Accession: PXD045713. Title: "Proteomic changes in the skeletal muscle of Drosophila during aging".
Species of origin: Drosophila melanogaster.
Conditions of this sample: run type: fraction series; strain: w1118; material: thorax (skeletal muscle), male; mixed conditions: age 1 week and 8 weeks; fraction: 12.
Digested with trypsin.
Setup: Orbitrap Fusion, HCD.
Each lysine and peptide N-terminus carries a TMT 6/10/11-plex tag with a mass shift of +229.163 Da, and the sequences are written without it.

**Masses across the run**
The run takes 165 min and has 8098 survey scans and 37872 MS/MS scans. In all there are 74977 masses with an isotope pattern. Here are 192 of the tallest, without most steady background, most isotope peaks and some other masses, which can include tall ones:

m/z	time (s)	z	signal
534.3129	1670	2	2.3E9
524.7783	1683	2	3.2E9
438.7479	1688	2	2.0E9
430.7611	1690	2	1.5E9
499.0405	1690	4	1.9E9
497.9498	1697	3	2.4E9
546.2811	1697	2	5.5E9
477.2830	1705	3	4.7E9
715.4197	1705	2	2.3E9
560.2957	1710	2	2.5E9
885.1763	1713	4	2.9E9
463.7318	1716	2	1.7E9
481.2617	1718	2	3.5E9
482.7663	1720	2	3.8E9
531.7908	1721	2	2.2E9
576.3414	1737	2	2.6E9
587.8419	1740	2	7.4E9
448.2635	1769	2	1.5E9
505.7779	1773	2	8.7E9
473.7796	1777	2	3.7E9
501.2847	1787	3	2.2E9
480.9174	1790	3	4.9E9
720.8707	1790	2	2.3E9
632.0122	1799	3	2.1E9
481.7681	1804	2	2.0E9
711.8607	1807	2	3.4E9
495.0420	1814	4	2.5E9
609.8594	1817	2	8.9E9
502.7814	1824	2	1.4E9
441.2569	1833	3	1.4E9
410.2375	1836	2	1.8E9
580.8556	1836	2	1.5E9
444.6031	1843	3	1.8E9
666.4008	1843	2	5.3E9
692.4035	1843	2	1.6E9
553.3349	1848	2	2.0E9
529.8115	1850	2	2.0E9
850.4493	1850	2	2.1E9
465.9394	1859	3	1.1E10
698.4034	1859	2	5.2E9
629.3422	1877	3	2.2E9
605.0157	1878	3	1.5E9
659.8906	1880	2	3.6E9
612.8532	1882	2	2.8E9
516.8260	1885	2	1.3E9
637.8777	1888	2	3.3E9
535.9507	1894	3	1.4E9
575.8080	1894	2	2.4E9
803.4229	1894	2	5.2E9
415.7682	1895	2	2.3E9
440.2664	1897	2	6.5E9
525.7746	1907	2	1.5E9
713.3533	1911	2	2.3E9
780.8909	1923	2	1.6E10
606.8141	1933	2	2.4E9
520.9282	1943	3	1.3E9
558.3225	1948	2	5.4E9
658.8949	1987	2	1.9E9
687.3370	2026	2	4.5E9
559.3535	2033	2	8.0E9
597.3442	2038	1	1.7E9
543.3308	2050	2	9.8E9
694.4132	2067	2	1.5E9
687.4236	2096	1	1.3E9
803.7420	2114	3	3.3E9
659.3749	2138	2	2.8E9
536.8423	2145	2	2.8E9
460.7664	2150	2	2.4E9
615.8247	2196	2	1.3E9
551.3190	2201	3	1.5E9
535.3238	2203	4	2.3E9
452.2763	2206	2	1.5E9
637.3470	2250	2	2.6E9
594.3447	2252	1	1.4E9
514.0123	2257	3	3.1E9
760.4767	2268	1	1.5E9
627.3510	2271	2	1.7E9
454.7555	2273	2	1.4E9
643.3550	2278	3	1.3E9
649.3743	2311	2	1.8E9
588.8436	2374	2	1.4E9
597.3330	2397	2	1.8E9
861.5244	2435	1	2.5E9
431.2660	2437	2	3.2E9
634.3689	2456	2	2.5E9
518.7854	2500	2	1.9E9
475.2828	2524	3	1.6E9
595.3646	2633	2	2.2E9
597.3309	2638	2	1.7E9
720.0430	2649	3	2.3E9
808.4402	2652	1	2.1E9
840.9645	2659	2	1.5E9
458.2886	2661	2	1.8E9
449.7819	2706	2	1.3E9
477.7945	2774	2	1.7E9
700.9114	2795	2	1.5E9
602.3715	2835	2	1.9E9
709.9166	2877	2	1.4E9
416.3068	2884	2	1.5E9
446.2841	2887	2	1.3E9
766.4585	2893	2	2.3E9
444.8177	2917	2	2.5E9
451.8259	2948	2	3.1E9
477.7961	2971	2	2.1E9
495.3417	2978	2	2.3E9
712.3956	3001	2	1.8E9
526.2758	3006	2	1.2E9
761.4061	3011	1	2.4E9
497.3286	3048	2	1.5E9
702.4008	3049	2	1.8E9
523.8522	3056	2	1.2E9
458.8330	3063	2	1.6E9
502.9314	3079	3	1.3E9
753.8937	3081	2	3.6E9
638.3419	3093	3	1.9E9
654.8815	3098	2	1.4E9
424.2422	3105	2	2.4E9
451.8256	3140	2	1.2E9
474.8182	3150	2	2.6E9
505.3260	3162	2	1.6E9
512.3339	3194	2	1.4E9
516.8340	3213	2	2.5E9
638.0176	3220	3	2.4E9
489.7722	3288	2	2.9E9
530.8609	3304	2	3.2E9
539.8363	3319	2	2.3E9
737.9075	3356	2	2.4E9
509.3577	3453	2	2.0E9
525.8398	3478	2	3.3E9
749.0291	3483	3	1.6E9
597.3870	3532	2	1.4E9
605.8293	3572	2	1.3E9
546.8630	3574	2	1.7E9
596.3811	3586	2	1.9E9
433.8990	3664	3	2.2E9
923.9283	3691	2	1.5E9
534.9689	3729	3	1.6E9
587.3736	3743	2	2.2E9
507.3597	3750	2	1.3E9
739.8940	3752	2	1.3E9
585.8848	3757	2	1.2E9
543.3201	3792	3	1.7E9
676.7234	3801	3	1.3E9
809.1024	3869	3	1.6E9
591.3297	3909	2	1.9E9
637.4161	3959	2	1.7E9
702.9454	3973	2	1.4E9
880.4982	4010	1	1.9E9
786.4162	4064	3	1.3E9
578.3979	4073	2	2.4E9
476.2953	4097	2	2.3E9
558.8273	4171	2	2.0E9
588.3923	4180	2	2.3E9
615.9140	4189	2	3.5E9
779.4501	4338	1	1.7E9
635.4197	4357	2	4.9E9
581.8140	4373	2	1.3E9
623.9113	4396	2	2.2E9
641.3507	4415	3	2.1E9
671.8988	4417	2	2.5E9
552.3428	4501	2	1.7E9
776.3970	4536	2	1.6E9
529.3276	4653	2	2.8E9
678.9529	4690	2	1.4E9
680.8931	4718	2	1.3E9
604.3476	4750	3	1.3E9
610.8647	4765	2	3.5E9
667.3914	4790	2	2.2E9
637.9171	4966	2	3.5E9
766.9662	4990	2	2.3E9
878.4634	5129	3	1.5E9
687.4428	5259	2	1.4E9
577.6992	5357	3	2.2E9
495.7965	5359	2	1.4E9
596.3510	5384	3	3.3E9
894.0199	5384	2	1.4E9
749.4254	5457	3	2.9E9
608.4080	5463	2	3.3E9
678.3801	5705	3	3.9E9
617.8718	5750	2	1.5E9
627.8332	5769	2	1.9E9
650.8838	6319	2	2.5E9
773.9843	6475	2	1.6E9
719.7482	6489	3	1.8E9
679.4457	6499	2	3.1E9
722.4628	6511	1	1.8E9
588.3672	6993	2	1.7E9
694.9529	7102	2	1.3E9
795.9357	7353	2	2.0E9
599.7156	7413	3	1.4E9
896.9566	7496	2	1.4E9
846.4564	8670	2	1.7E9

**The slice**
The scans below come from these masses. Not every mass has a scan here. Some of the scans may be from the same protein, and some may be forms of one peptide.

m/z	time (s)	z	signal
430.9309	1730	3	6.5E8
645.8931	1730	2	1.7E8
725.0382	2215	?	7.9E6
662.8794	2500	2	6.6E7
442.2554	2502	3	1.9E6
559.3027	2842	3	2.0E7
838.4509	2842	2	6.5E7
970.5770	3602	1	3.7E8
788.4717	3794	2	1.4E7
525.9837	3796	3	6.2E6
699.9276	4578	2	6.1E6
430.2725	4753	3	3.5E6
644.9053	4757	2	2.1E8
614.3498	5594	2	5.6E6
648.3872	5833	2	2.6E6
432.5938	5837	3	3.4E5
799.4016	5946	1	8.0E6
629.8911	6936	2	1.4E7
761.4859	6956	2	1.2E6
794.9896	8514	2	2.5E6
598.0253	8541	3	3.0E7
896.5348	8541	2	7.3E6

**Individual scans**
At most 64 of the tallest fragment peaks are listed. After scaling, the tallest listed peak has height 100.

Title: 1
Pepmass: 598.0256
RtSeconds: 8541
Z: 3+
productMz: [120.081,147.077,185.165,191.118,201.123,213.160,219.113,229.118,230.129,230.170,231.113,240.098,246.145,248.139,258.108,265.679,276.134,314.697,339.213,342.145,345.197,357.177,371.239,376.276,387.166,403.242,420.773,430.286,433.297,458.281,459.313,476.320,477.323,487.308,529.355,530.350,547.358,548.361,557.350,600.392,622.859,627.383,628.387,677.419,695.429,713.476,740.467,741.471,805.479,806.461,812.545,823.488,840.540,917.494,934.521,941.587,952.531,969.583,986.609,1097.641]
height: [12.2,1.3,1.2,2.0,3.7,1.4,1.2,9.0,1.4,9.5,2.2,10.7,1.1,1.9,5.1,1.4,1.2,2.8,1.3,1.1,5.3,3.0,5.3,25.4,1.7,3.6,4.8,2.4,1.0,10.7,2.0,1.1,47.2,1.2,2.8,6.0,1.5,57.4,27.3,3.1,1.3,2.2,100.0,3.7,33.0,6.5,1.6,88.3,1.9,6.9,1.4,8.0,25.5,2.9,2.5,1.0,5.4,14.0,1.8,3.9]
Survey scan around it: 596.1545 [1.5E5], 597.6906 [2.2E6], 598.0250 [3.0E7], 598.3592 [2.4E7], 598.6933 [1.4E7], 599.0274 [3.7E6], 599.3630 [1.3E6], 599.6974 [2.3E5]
Proposed sequence: DLVAIVEQFATK (0.99)
Annotation: 120.081 = imm F | 185.165 = LV-CO internal | 191.118 = FA-CO internal | 201.123 = VE-CO internal | 213.160 = LV internal | 219.113 = FA internal | 229.118 = VE internal | 230.170 = intact tag | 240.098 = EQ-H2O internal | 248.139 = QF-CO internal | 258.108 = EQ internal | 265.679 = y(3)-H2O++ | 276.134 = QF internal | 339.213 = y(4)-H2O++ | 345.197 = b(1) | 357.177 = VEQ internal | 376.276 = y(1) | 403.242 = y(5)-H2O++ | 430.286 = a(2) | 458.281 = b(2) | 459.313 = y(2)-H2O | 477.323 = y(2) | 529.355 = a(3) | 530.350 = y(3)-H2O | 548.361 = y(3) | 557.350 = b(3) | 600.392 = a(4) | 628.387 = b(4) | 677.419 = y(4)-H2O | 695.429 = y(4) | 713.476 = a(5) | 741.471 = b(5) | 805.479 = y(5)-H2O | 806.461 = y(5)-NH3 | 812.545 = a(6) | 823.488 = y(5) | 840.540 = b(6) | 934.521 = y(6)-H2O | 941.587 = a(7) | 952.531 = y(6) | 969.583 = b(7) | 1097.641 = b(8)

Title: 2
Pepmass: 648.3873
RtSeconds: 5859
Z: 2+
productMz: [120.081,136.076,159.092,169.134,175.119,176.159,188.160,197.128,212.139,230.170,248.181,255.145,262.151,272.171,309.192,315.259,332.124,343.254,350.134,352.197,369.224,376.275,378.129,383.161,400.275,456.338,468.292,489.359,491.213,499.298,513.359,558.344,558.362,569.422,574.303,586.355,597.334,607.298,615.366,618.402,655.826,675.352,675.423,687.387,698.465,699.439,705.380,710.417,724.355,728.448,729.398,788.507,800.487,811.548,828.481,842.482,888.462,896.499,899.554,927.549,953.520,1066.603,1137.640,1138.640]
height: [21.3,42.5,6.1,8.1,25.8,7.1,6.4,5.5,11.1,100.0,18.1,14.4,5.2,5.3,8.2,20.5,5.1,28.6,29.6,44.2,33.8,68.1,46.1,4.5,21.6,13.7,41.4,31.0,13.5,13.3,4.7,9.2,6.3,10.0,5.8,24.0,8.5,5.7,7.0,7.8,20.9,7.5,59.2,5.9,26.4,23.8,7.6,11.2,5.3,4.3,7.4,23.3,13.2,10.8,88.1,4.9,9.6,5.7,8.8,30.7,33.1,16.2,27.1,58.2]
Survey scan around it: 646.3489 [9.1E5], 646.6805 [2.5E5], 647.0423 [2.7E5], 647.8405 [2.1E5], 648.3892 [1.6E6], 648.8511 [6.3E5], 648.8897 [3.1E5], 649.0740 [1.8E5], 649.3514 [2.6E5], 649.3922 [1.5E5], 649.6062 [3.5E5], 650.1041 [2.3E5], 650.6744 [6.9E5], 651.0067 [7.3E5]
Proposed sequence: LGWLEVPPR (0.99)
Annotation: 159.092 = imm W | 175.119 = y(1) | 230.170 = intact tag | 255.145 = y(2)-NH3 | 272.171 = y(2) | 315.259 = a(1) | 343.254 = b(1) | 352.197 = y(3)-NH3 | 369.224 = y(3) | 400.275 = b(2) | 468.292 = y(4) | 558.362 = a(3) | 586.355 = b(3) | 597.334 = y(5) | 699.439 = b(4) | 710.417 = y(6) | 800.487 = a(5) | 828.481 = b(5) | 896.499 = y(7) | 899.554 = a(6) | 927.549 = b(6) | 953.520 = y(8)

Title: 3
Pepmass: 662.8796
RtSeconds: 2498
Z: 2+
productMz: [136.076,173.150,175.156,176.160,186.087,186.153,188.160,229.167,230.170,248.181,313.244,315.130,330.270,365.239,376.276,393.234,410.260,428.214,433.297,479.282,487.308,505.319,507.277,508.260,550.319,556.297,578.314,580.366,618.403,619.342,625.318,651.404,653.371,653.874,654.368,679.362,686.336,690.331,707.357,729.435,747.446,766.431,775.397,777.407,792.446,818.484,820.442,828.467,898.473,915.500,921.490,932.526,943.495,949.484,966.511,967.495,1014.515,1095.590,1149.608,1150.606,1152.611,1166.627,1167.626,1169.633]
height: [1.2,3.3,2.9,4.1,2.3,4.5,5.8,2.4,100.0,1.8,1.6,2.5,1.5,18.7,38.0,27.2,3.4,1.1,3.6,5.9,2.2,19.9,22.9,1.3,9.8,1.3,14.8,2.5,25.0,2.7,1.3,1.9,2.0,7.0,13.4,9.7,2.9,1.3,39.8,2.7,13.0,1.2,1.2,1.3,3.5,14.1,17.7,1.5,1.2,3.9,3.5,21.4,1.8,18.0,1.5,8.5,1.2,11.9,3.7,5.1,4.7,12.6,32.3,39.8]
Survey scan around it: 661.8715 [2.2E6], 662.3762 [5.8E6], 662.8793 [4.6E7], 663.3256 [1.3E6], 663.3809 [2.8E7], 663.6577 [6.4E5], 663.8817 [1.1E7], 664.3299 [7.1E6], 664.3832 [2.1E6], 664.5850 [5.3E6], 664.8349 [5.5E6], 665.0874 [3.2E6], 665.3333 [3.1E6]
Proposed sequence: YNAELEK (0.99)
Annotation: 136.076 = imm Y | 186.087 = NA internal | 230.170 = intact tag | 315.130 = NAE internal | 365.239 = a(1) | 376.276 = y(1) | 393.234 = b(1) | 428.214 = NAEL internal | 479.282 = a(2) | 487.308 = y(2)-H2O | 505.319 = y(2) | 507.277 = b(2) | 550.319 = a(3) | 578.314 = b(3) | 618.403 = y(3) | 653.874 = prec-H2O++ | 654.368 = prec-NH3++ | 679.362 = a(4) | 690.331 = b(4)-NH3 | 707.357 = b(4) | 729.435 = y(4)-H2O | 747.446 = y(4) | 792.446 = a(5) | 818.484 = y(5) | 820.442 = b(5) | 915.500 = y(6)-NH3 | 921.490 = a(6) | 932.526 = y(6) | 949.484 = b(6)

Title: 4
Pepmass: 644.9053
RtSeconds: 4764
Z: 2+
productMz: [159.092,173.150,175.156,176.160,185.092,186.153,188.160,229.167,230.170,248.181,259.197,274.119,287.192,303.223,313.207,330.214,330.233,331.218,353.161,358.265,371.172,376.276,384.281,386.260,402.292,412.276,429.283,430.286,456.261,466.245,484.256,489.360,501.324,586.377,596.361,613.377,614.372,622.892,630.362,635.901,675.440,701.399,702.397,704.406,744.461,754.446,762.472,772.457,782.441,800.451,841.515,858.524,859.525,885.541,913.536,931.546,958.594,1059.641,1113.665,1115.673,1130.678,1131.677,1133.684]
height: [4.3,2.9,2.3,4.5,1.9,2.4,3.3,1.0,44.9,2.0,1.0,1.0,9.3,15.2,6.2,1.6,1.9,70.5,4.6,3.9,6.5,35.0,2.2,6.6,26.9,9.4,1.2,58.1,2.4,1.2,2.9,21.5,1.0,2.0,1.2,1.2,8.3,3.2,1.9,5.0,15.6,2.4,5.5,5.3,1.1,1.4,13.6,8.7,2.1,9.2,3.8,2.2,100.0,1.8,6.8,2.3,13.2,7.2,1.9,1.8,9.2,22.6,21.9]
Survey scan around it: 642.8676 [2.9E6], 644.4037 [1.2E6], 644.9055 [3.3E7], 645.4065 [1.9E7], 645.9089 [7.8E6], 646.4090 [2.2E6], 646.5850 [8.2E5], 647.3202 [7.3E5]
Proposed sequence: TVPSWLK (0.99)
Annotation: 159.092 = imm W | 185.092 = PS internal | 230.170 = intact tag | 274.119 = SW internal | 303.223 = a(1) | 331.218 = b(1) | 353.161 = PSW-H2O internal | 358.265 = y(1)-H2O | 371.172 = PSW internal | 376.276 = y(1) | 402.292 = a(2) | 412.276 = b(2)-H2O | 430.286 = b(2) | 484.256 = PSWL internal | 489.360 = y(2) | 586.377 = a(4) | 596.361 = b(4)-H2O | 614.372 = b(4) | 635.901 = prec-H2O++ | 675.440 = y(3) | 744.461 = y(4)-H2O | 762.472 = y(4) | 772.457 = a(5) | 782.441 = b(5)-H2O | 800.451 = b(5) | 841.515 = y(5)-H2O | 859.525 = y(5) | 885.541 = a(6) | 913.536 = b(6) | 958.594 = y(6)

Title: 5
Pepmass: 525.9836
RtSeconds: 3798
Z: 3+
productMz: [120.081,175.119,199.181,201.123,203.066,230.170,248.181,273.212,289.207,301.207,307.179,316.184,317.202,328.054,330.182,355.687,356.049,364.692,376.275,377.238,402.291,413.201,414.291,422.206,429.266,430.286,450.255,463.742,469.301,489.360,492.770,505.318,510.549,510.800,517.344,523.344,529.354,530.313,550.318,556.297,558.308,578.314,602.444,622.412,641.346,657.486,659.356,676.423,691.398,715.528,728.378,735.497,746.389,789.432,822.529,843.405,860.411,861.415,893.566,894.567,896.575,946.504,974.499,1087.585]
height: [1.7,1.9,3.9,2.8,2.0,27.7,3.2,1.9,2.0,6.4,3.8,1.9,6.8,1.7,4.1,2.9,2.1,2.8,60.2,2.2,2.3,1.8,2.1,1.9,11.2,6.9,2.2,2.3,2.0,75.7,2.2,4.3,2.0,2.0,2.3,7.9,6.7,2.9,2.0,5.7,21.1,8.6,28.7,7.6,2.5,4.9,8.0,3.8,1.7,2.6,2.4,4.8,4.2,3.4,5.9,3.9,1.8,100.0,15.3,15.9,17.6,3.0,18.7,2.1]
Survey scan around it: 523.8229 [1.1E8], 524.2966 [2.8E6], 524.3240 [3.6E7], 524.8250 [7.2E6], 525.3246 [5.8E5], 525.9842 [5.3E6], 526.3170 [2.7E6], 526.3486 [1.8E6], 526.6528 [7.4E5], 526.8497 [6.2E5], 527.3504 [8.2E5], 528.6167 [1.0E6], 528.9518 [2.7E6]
Proposed sequence: AQETSDIILK (0.99)
Annotation: 203.066 = SD internal | 230.170 = intact tag | 273.212 = a(1) | 301.207 = b(1) | 376.275 = y(1) | 429.266 = b(2) | 489.360 = y(2) | 530.313 = a(3) | 558.308 = b(3) | 602.444 = y(3) | 641.346 = b(4)-H2O | 659.356 = b(4) | 715.528 = y(4) | 728.378 = b(5)-H2O | 746.389 = b(5) | 843.405 = b(6)-H2O | 861.415 = b(6) | 946.504 = a(7) | 974.499 = b(7) | 1087.585 = b(8)

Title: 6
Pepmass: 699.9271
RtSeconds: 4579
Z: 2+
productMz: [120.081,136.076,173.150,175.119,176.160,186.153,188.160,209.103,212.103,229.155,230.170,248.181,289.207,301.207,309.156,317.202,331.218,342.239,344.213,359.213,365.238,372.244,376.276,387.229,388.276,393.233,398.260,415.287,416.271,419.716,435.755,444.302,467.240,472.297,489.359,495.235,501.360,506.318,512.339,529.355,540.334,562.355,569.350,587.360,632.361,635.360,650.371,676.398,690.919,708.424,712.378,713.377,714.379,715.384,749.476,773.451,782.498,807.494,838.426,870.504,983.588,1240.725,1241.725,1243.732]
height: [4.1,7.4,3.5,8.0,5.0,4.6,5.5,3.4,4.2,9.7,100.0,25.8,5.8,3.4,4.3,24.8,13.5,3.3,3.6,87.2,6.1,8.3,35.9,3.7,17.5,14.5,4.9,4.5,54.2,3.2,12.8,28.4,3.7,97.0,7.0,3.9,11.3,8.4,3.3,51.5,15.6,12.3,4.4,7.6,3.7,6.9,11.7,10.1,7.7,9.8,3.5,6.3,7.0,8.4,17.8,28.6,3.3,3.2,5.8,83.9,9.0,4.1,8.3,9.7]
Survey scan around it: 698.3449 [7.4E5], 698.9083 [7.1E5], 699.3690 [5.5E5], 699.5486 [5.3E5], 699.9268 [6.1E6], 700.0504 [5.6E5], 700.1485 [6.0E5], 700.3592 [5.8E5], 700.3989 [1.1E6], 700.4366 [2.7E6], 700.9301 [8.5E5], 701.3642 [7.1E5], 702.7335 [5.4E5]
Proposed sequence: SVLPPNWK (0.99)
Annotation: 230.170 = intact tag | 289.207 = a(1) | 309.156 = PPN internal | 317.202 = b(1) | 376.276 = y(1) | 387.229 = y(4)++ | 388.276 = a(2) | 398.260 = b(2)-H2O | 416.271 = b(2) | 435.755 = y(5)++ | 495.235 = PPNW internal | 501.360 = a(3) | 529.355 = b(3) | 562.355 = y(2) | 676.398 = y(3) | 690.919 = prec-H2O++ | 773.451 = y(4) | 870.504 = y(5) | 983.588 = y(6)

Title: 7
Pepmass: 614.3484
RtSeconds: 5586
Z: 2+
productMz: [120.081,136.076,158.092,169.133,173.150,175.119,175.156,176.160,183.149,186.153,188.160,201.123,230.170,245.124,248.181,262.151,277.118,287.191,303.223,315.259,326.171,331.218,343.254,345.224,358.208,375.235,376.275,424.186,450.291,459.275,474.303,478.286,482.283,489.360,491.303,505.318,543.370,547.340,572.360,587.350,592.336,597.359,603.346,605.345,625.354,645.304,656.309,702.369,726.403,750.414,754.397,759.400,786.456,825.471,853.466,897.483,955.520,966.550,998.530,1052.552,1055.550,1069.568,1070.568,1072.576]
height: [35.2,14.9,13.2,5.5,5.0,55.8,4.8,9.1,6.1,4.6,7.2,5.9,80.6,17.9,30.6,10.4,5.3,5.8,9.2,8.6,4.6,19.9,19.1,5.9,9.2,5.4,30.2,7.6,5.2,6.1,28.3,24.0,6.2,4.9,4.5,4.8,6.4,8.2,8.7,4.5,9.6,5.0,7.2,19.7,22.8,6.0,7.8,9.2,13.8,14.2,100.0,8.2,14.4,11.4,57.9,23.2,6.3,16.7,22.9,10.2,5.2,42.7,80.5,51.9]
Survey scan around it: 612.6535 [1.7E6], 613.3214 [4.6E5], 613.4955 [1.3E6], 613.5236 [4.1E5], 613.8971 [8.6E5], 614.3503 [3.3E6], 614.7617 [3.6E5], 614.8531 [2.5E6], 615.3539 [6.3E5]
Proposed sequence: TFFEVLSR (0.99)
Annotation: 120.081 = imm F | 158.092 = y(1)-NH3 | 175.119 = y(1) | 201.123 = LS internal | 230.170 = intact tag | 245.124 = y(2)-NH3 | 262.151 = y(2) | 277.118 = FE internal | 303.223 = a(1) | 331.218 = b(1) | 358.208 = y(3)-NH3 | 375.235 = y(3) | 424.186 = FFE internal | 450.291 = a(2) | 474.303 = y(4) | 478.286 = b(2) | 597.359 = a(3) | 603.346 = y(5) | 605.345 = prec-H2O++ | 625.354 = b(3) | 726.403 = a(4) | 750.414 = y(6) | 754.397 = b(4) | 825.471 = a(5) | 853.466 = b(5) | 897.483 = y(7) | 966.550 = b(6)
Probable co-eluting peptide: TGAIVDVPVGDELLGR (3+, m/z 614.02): 345.224 = y(3) | 459.275 = b(3) | 572.360 = b(4) | 587.350 = y(5) | 759.400 = y(7) | 786.456 = b(6) | 955.520 = y(9)

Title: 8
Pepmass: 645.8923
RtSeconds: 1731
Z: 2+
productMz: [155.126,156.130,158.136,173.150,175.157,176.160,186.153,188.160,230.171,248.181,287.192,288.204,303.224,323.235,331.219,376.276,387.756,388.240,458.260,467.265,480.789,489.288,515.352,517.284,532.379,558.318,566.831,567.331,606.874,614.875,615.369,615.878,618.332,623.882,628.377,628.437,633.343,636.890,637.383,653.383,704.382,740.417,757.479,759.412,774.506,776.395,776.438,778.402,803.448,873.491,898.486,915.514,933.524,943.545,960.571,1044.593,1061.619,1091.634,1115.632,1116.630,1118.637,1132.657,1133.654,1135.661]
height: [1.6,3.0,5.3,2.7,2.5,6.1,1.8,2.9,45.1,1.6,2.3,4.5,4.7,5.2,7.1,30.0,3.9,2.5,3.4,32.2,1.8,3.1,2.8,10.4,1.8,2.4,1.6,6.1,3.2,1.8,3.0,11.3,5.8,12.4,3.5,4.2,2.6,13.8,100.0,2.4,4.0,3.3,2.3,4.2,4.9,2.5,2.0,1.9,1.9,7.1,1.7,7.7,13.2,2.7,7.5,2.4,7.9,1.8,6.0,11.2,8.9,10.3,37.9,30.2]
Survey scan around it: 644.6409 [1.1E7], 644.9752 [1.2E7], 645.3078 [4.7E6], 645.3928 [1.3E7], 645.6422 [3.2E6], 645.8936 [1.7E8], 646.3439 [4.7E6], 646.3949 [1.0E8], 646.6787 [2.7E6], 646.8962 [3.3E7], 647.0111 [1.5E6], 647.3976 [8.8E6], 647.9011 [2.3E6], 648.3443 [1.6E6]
Proposed sequence: TGEEIRK (0.90)
Annotation: 230.171 = intact tag | 303.224 = a(1) | 331.219 = b(1) | 376.276 = y(1) | 387.756 = y(4)++ | 388.240 = b(2) | 458.260 = b(6)++ | 480.789 = y(6)++ | 489.288 = a(3) | 515.352 = y(2)-NH3 | 517.284 = b(3) | 532.379 = y(2) | 628.437 = y(3)-NH3 | 636.890 = prec-H2O++ | 637.383 = prec-NH3++ | 757.479 = y(4)-NH3 | 759.412 = b(5) | 774.506 = y(4) | 898.486 = b(6)-NH3 | 915.514 = b(6) | 943.545 = y(6)-NH3 | 960.571 = y(6)

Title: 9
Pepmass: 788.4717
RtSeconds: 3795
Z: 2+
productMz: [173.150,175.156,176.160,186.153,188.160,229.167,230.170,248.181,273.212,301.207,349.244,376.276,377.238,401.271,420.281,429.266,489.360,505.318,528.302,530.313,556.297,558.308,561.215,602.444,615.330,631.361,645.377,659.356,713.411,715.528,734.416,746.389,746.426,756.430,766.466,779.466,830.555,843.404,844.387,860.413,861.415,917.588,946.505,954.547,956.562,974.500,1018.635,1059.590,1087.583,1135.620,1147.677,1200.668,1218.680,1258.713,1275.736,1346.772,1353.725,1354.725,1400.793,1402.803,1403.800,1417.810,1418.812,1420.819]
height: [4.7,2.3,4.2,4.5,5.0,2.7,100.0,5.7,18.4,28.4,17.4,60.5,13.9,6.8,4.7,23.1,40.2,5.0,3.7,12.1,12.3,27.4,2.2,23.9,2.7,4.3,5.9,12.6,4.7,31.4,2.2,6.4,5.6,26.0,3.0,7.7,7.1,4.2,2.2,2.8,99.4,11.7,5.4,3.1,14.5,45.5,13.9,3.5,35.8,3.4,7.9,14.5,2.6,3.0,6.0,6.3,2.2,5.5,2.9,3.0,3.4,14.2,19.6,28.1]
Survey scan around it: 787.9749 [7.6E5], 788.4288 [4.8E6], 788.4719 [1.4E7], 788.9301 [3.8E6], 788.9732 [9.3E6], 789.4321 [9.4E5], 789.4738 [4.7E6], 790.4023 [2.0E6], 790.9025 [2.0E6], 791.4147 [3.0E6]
Same neutral mass as scan 5, at another charge and at about the same time. Shared peaks include scan 5's b(5), b(6), b(7), b(8), y(1), y(2), y(3) and y(4).
Proposed sequence: AQETSDIILK (0.99)
Annotation: 230.170 = intact tag | 273.212 = a(1) | 301.207 = b(1) | 376.276 = y(1) | 401.271 = a(2) | 429.266 = b(2) | 489.360 = y(2) | 530.313 = a(3) | 558.308 = b(3) | 602.444 = y(3) | 631.361 = a(4) | 659.356 = b(4) | 715.528 = y(4) | 746.389 = b(5) | 779.466 = prec-H2O++ | 830.555 = y(5) | 843.404 = b(6)-H2O | 844.387 = b(6)-NH3 | 861.415 = b(6) | 917.588 = y(6) | 946.505 = a(7) | 974.500 = b(7) | 1018.635 = y(7) | 1059.590 = a(8) | 1087.583 = b(8) | 1147.677 = y(8) | 1200.668 = b(9) | 1258.713 = y(9)-NH3 | 1275.736 = y(9)

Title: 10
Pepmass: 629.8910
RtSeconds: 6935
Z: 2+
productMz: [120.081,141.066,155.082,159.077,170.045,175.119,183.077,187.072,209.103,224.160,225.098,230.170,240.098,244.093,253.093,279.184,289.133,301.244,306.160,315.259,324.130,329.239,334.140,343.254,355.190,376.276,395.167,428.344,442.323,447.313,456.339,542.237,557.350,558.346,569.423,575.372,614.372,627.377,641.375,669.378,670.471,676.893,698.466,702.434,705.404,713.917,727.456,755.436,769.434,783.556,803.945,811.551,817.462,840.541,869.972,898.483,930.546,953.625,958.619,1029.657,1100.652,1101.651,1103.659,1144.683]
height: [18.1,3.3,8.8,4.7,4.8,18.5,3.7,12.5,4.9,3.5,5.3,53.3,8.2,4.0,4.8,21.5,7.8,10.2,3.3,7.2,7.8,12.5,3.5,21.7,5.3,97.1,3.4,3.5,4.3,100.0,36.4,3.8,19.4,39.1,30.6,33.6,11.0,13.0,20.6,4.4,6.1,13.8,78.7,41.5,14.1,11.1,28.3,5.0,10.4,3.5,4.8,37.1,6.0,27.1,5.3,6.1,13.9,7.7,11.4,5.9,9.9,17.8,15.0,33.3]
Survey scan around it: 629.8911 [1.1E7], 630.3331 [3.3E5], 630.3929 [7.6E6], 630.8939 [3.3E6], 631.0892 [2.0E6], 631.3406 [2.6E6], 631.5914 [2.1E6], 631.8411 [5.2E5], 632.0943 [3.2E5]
Proposed sequence: VLDGLLIMR (0.99)
Annotation: 175.119 = y(1) | 230.170 = intact tag | 289.133 = y(2)-NH3 | 301.244 = a(1) | 306.160 = y(2) | 329.239 = b(1) | 442.323 = b(2) | 557.350 = b(3) | 614.372 = b(4) | 702.434 = y(6) | 727.456 = b(5) | 817.462 = y(7) | 840.541 = b(6) | 930.546 = y(8) | 953.625 = b(7)

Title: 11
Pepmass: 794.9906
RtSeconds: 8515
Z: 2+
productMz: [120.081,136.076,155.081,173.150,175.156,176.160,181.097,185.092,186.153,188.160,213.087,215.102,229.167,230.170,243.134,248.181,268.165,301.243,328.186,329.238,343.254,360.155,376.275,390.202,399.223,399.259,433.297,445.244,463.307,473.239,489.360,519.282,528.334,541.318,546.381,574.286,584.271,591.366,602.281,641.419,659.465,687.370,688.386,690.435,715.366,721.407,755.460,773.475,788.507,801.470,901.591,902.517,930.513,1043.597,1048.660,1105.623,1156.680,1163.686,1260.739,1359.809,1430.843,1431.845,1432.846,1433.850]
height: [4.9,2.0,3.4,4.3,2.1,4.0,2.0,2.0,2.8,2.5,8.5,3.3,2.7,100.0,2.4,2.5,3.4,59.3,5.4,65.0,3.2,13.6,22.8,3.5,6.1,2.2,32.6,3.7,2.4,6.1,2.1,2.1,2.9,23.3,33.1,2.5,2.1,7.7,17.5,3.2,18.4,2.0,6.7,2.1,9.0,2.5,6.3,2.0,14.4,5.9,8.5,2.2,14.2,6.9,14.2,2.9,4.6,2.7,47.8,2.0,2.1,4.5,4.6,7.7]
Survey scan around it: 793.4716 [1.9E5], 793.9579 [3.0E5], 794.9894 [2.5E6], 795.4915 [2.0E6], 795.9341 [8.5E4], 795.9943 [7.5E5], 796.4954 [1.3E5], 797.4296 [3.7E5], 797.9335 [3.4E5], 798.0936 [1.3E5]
Proposed sequence: VPDFLEILGK (0.99)
Annotation: 120.081 = imm F | 185.092 = PD-CO internal | 213.087 = PD internal | 230.170 = intact tag | 243.134 = LE internal | 301.243 = a(1) | 329.238 = b(1) | 360.155 = PDF internal | 376.275 = y(1) | 390.202 = FLE internal | 433.297 = y(2) | 473.239 = PDFL internal | 541.318 = b(3) | 546.381 = y(3) | 602.281 = PDFLE internal | 659.465 = y(4) | 688.386 = b(4) | 715.366 = PDFLEI internal | 773.475 = a(5) | 788.507 = y(5) | 801.470 = b(5) | 901.591 = y(6) | 902.517 = a(6) | 930.513 = b(6) | 1043.597 = b(7) | 1048.660 = y(7) | 1156.680 = b(8) | 1163.686 = y(8) | 1260.739 = y(9)

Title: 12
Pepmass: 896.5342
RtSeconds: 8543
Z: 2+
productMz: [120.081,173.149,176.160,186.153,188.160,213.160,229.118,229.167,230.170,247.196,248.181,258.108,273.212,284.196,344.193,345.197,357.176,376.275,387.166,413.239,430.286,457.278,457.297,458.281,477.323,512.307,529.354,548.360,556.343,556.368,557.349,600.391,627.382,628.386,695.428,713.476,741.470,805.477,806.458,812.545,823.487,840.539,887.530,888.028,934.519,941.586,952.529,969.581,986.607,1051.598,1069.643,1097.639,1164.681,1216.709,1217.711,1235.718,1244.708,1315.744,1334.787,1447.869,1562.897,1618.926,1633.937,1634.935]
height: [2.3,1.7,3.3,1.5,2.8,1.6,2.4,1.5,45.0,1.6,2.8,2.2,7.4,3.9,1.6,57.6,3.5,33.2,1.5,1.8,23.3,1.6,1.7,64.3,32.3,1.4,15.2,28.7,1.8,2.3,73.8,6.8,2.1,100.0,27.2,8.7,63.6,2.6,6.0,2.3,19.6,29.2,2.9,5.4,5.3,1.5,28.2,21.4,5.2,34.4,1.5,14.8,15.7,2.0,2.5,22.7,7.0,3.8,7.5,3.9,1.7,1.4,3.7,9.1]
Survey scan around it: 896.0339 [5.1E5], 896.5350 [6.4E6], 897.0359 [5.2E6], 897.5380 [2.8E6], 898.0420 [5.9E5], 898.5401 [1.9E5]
The same neutral mass as scan 1, at another charge and at about the same time. The peaks in common include that scan's b(7), b(8), y(1), y(2), y(3), y(4), y(5) and y(6).
Proposed sequence: DLVAIVEQFATK (0.99)
Annotation: 120.081 = imm F | 213.160 = LV internal | 229.118 = VE internal | 230.170 = intact tag | 258.108 = EQ internal | 284.196 = LVA internal | 345.197 = b(1) | 357.176 = VEQ internal | 376.275 = y(1) | 413.239 = AIVE internal | 430.286 = a(2) | 458.281 = b(2) | 477.323 = y(2) | 529.354 = a(3) | 548.360 = y(3) | 557.349 = b(3) | 600.391 = a(4) | 628.386 = b(4) | 695.428 = y(4) | 713.476 = a(5) | 741.470 = b(5) | 805.477 = y(5)-H2O | 806.458 = y(5)-NH3 | 812.545 = a(6) | 823.487 = y(5) | 840.539 = b(6) | 887.530 = prec-H2O++ | 888.028 = prec-NH3++ | 934.519 = y(6)-H2O | 941.586 = a(7) | 952.529 = y(6) | 969.581 = b(7) | 1051.598 = y(7) | 1069.643 = a(8) | 1097.639 = b(8) | 1164.681 = y(8) | 1216.709 = a(9) | 1217.711 = y(9)-H2O | 1235.718 = y(9) | 1244.708 = b(9) | 1315.744 = b(10) | 1334.787 = y(10) | 1447.869 = y(11)

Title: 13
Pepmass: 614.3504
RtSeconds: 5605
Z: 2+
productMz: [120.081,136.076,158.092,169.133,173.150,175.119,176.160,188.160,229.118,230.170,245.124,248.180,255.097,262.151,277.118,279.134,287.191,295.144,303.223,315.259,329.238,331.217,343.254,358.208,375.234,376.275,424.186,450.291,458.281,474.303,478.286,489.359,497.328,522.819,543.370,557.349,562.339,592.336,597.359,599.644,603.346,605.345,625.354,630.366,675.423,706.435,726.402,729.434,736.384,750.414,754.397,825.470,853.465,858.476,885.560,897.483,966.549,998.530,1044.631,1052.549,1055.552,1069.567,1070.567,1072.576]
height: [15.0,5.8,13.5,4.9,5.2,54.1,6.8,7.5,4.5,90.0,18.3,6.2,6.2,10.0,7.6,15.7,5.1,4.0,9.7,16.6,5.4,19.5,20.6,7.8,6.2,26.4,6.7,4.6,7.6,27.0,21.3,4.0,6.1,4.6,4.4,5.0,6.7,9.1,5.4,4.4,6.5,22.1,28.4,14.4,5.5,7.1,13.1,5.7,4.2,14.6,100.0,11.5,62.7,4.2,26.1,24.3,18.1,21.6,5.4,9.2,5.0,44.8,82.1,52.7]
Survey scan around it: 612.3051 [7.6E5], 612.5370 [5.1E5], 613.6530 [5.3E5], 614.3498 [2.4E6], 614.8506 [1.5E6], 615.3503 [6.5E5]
The same precursor as scan 7 and at about the same time. The peaks in common include scan 7's b(6), y(1), y(2), y(3), y(4), y(5), y(6) and y(7).
Proposed sequence: TFFEVLSR (0.99)
Annotation: 120.081 = imm F | 158.092 = y(1)-NH3 | 175.119 = y(1) | 229.118 = EV internal | 230.170 = intact tag | 245.124 = y(2)-NH3 | 262.151 = y(2) | 277.118 = FE internal | 295.144 = FF internal | 303.223 = a(1) | 331.217 = b(1) | 358.208 = y(3)-NH3 | 375.234 = y(3) | 424.186 = FFE internal | 450.291 = a(2) | 474.303 = y(4) | 478.286 = b(2) | 597.359 = a(3) | 603.346 = y(5) | 605.345 = prec-H2O++ | 625.354 = b(3) | 726.402 = a(4) | 736.384 = b(4)-H2O | 750.414 = y(6) | 754.397 = b(4) | 825.470 = a(5) | 853.465 = b(5) | 897.483 = y(7) | 966.549 = b(6)

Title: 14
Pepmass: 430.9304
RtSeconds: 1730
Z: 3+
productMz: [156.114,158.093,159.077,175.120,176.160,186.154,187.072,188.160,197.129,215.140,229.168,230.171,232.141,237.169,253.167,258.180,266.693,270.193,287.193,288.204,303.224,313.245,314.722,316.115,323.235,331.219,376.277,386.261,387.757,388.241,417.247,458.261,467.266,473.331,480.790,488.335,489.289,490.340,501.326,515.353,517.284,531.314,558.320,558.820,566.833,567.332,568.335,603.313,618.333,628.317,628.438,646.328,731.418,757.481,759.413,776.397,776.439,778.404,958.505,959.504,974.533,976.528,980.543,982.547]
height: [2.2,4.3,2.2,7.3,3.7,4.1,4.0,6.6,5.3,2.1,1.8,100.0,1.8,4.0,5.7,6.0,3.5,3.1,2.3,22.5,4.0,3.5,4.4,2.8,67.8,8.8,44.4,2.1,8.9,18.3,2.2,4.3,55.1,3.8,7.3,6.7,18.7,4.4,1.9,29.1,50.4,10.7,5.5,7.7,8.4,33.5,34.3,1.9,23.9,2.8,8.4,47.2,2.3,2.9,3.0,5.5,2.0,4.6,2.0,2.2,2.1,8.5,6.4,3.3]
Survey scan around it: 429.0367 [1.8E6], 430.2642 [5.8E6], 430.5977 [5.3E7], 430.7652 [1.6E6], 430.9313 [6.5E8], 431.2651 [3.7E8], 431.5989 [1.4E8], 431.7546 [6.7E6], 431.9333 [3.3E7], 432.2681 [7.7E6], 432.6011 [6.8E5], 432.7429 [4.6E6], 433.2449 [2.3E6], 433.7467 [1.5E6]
The same neutral mass as scan 8, at another charge and at about the same time. The peaks in common include scan 8's b(1), b(2), b(3), b(5), b(6)++, y(1), y(4)++ and y(6)++.
Proposed sequence: TGEEIRK (0.99)
Annotation: 159.077 = GE-CO internal | 187.072 = GE internal | 230.171 = intact tag | 258.180 = y(2)-NH3++ | 266.693 = y(2)++ | 270.193 = IR internal | 303.224 = a(1) | 314.722 = y(3)-NH3++ | 316.115 = GEE internal | 323.235 = y(3)++ | 331.219 = b(1) | 376.277 = y(1) | 387.757 = y(4)++ | 388.241 = b(2) | 458.261 = b(6)++ | 480.790 = y(6)++ | 489.289 = a(3) | 515.353 = y(2)-NH3 | 517.284 = b(3) | 618.333 = a(4) | 628.317 = b(4)-H2O | 628.438 = y(3)-NH3 | 646.328 = b(4) | 731.418 = a(5) | 757.481 = y(4)-NH3 | 759.413 = b(5)

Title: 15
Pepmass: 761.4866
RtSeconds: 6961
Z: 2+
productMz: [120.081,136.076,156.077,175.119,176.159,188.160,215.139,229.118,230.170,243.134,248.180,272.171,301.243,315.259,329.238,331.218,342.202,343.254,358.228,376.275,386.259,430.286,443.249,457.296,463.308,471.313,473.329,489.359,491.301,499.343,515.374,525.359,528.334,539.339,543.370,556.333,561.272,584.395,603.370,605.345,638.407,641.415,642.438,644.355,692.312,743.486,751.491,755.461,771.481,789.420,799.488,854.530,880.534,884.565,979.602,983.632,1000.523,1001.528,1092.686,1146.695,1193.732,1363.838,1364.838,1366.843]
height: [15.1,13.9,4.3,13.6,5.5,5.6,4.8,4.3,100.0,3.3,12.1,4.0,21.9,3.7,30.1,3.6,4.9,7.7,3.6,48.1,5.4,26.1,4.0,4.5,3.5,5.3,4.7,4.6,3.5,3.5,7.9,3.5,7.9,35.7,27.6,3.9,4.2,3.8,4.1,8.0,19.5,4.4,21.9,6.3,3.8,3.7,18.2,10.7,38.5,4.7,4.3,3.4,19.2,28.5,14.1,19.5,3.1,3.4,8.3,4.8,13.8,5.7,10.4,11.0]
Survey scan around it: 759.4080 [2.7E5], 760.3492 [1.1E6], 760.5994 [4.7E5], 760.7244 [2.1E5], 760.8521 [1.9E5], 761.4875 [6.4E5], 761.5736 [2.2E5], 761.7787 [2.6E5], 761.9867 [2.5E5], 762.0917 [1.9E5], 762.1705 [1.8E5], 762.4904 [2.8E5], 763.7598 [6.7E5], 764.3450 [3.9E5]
Proposed sequence: VTLVELVYK (0.99)
Annotation: 136.076 = imm Y | 215.139 = TL internal | 229.118 = VE internal | 230.170 = intact tag | 243.134 = EL internal | 301.243 = a(1) | 329.238 = b(1) | 342.202 = LVE internal | 376.275 = y(1) | 430.286 = b(2) | 443.249 = TLVE internal | 515.374 = a(3) | 525.359 = b(3)-H2O | 539.339 = y(2) | 543.370 = b(3) | 638.407 = y(3) | 642.438 = b(4) | 743.486 = a(5) | 751.491 = y(4) | 771.481 = b(5) | 880.534 = y(5) | 884.565 = b(6) | 979.602 = y(6) | 983.632 = b(7) | 1092.686 = y(7) | 1146.695 = b(8) | 1193.732 = y(8)

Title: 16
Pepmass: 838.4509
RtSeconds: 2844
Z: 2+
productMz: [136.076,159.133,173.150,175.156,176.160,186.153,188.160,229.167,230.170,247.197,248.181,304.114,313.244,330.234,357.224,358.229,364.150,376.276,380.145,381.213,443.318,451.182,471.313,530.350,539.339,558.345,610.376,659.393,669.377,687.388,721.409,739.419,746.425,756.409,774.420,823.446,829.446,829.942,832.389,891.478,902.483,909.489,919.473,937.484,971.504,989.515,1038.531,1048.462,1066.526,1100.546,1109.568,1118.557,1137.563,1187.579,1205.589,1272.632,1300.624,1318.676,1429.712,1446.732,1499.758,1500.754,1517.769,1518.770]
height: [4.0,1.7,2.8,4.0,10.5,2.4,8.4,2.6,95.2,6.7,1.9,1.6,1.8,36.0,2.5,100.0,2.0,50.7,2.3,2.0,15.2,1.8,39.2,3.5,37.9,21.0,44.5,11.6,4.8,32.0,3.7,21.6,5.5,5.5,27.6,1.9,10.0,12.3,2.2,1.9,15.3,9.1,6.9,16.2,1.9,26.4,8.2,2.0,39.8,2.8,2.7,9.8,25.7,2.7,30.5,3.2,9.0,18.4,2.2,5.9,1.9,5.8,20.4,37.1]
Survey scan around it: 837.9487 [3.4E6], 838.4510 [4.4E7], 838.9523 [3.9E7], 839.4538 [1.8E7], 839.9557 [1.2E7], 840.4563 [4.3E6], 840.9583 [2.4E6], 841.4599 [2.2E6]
Proposed sequence: QISESYEAYK (0.99)
Annotation: 136.076 = imm Y | 230.170 = intact tag | 304.114 = SES internal | 330.234 = a(1) | 358.229 = b(1) | 364.150 = YEA internal | 376.276 = y(1) | 380.145 = ESY internal | 443.318 = a(2) | 451.182 = SYEA internal | 471.313 = b(2) | 530.350 = a(3) | 539.339 = y(2) | 558.345 = b(3) | 610.376 = y(3) | 659.393 = a(4) | 669.377 = b(4)-H2O | 687.388 = b(4) | 721.409 = y(4)-H2O | 739.419 = y(4) | 746.425 = a(5) | 756.409 = b(5)-H2O | 774.420 = b(5) | 829.446 = prec-H2O++ | 829.942 = prec-NH3++ | 902.483 = y(5) | 909.489 = a(6) | 919.473 = b(6)-H2O | 937.484 = b(6) | 971.504 = y(6)-H2O | 989.515 = y(6) | 1038.531 = a(7) | 1066.526 = b(7) | 1100.546 = y(7)-H2O | 1109.568 = a(8) | 1118.557 = y(7) | 1137.563 = b(8) | 1187.579 = y(8)-H2O | 1205.589 = y(8) | 1272.632 = a(9) | 1300.624 = b(9) | 1318.676 = y(9)

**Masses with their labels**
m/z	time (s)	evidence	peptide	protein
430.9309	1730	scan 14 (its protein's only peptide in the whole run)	TGEEIRK	Obp99c (rests on one peptide)
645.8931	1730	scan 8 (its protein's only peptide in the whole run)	TGEEIRK	Obp99c (rests on one peptide)
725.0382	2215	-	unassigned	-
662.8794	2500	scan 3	YNAELEK	Pgam5
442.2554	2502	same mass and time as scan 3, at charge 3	YNAELEK	Pgam5
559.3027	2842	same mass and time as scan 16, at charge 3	QISESYEAYK	LD15494p (Q9VTD9)
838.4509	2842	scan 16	QISESYEAYK	LD15494p (Q9VTD9)
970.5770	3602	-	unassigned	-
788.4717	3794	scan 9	AQETSDIILK	Pgam5
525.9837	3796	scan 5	AQETSDIILK	Pgam5
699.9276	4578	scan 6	SVLPPNWK	RpS13
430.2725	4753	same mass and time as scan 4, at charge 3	TVPSWLK	RpS13
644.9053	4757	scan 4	TVPSWLK	RpS13
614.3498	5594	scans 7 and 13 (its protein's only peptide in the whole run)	TFFEVLSR	Alr (rests on one peptide)
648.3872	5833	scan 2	LGWLEVPPR	LD15494p (Q9VTD9)
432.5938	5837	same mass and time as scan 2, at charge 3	LGWLEVPPR	LD15494p (Q9VTD9)
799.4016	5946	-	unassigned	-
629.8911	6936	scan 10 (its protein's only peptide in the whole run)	VLDGLLIMR	Peptidyl-prolyl cis-trans isomerase (Q4V5H1) (rests on one peptide)
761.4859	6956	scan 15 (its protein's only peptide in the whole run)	VTLVELVYK	Nipped-A (rests on one peptide)
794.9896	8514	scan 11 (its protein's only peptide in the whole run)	VPDFLEILGK	CG17633 (rests on one peptide)
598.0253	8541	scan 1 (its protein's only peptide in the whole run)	DLVAIVEQFATK	DNAlig3 (rests on one peptide)
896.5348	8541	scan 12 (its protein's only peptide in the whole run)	DLVAIVEQFATK	DNAlig3 (rests on one peptide)

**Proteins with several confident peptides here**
- Scans 2 and 16: 2 peptides of LD15494p (Dmel\CG6321, Q9VTD9). These scans cover residues 263-271 and 308-317 of its 418 residues.
- Scans 3, 5 and 9: 2 peptides of Serine/threonine-protein phosphatase Pgam5, mitochondrial (Pgam5, O46084). These scans cover residues 74-80 and 142-151 of its 289 residues.
- Scans 4 and 6: 2 peptides of Small ribosomal subunit protein uS15 (RpS13, Q03334). These scans cover residues 21-27 and 133-140 of its 151 residues.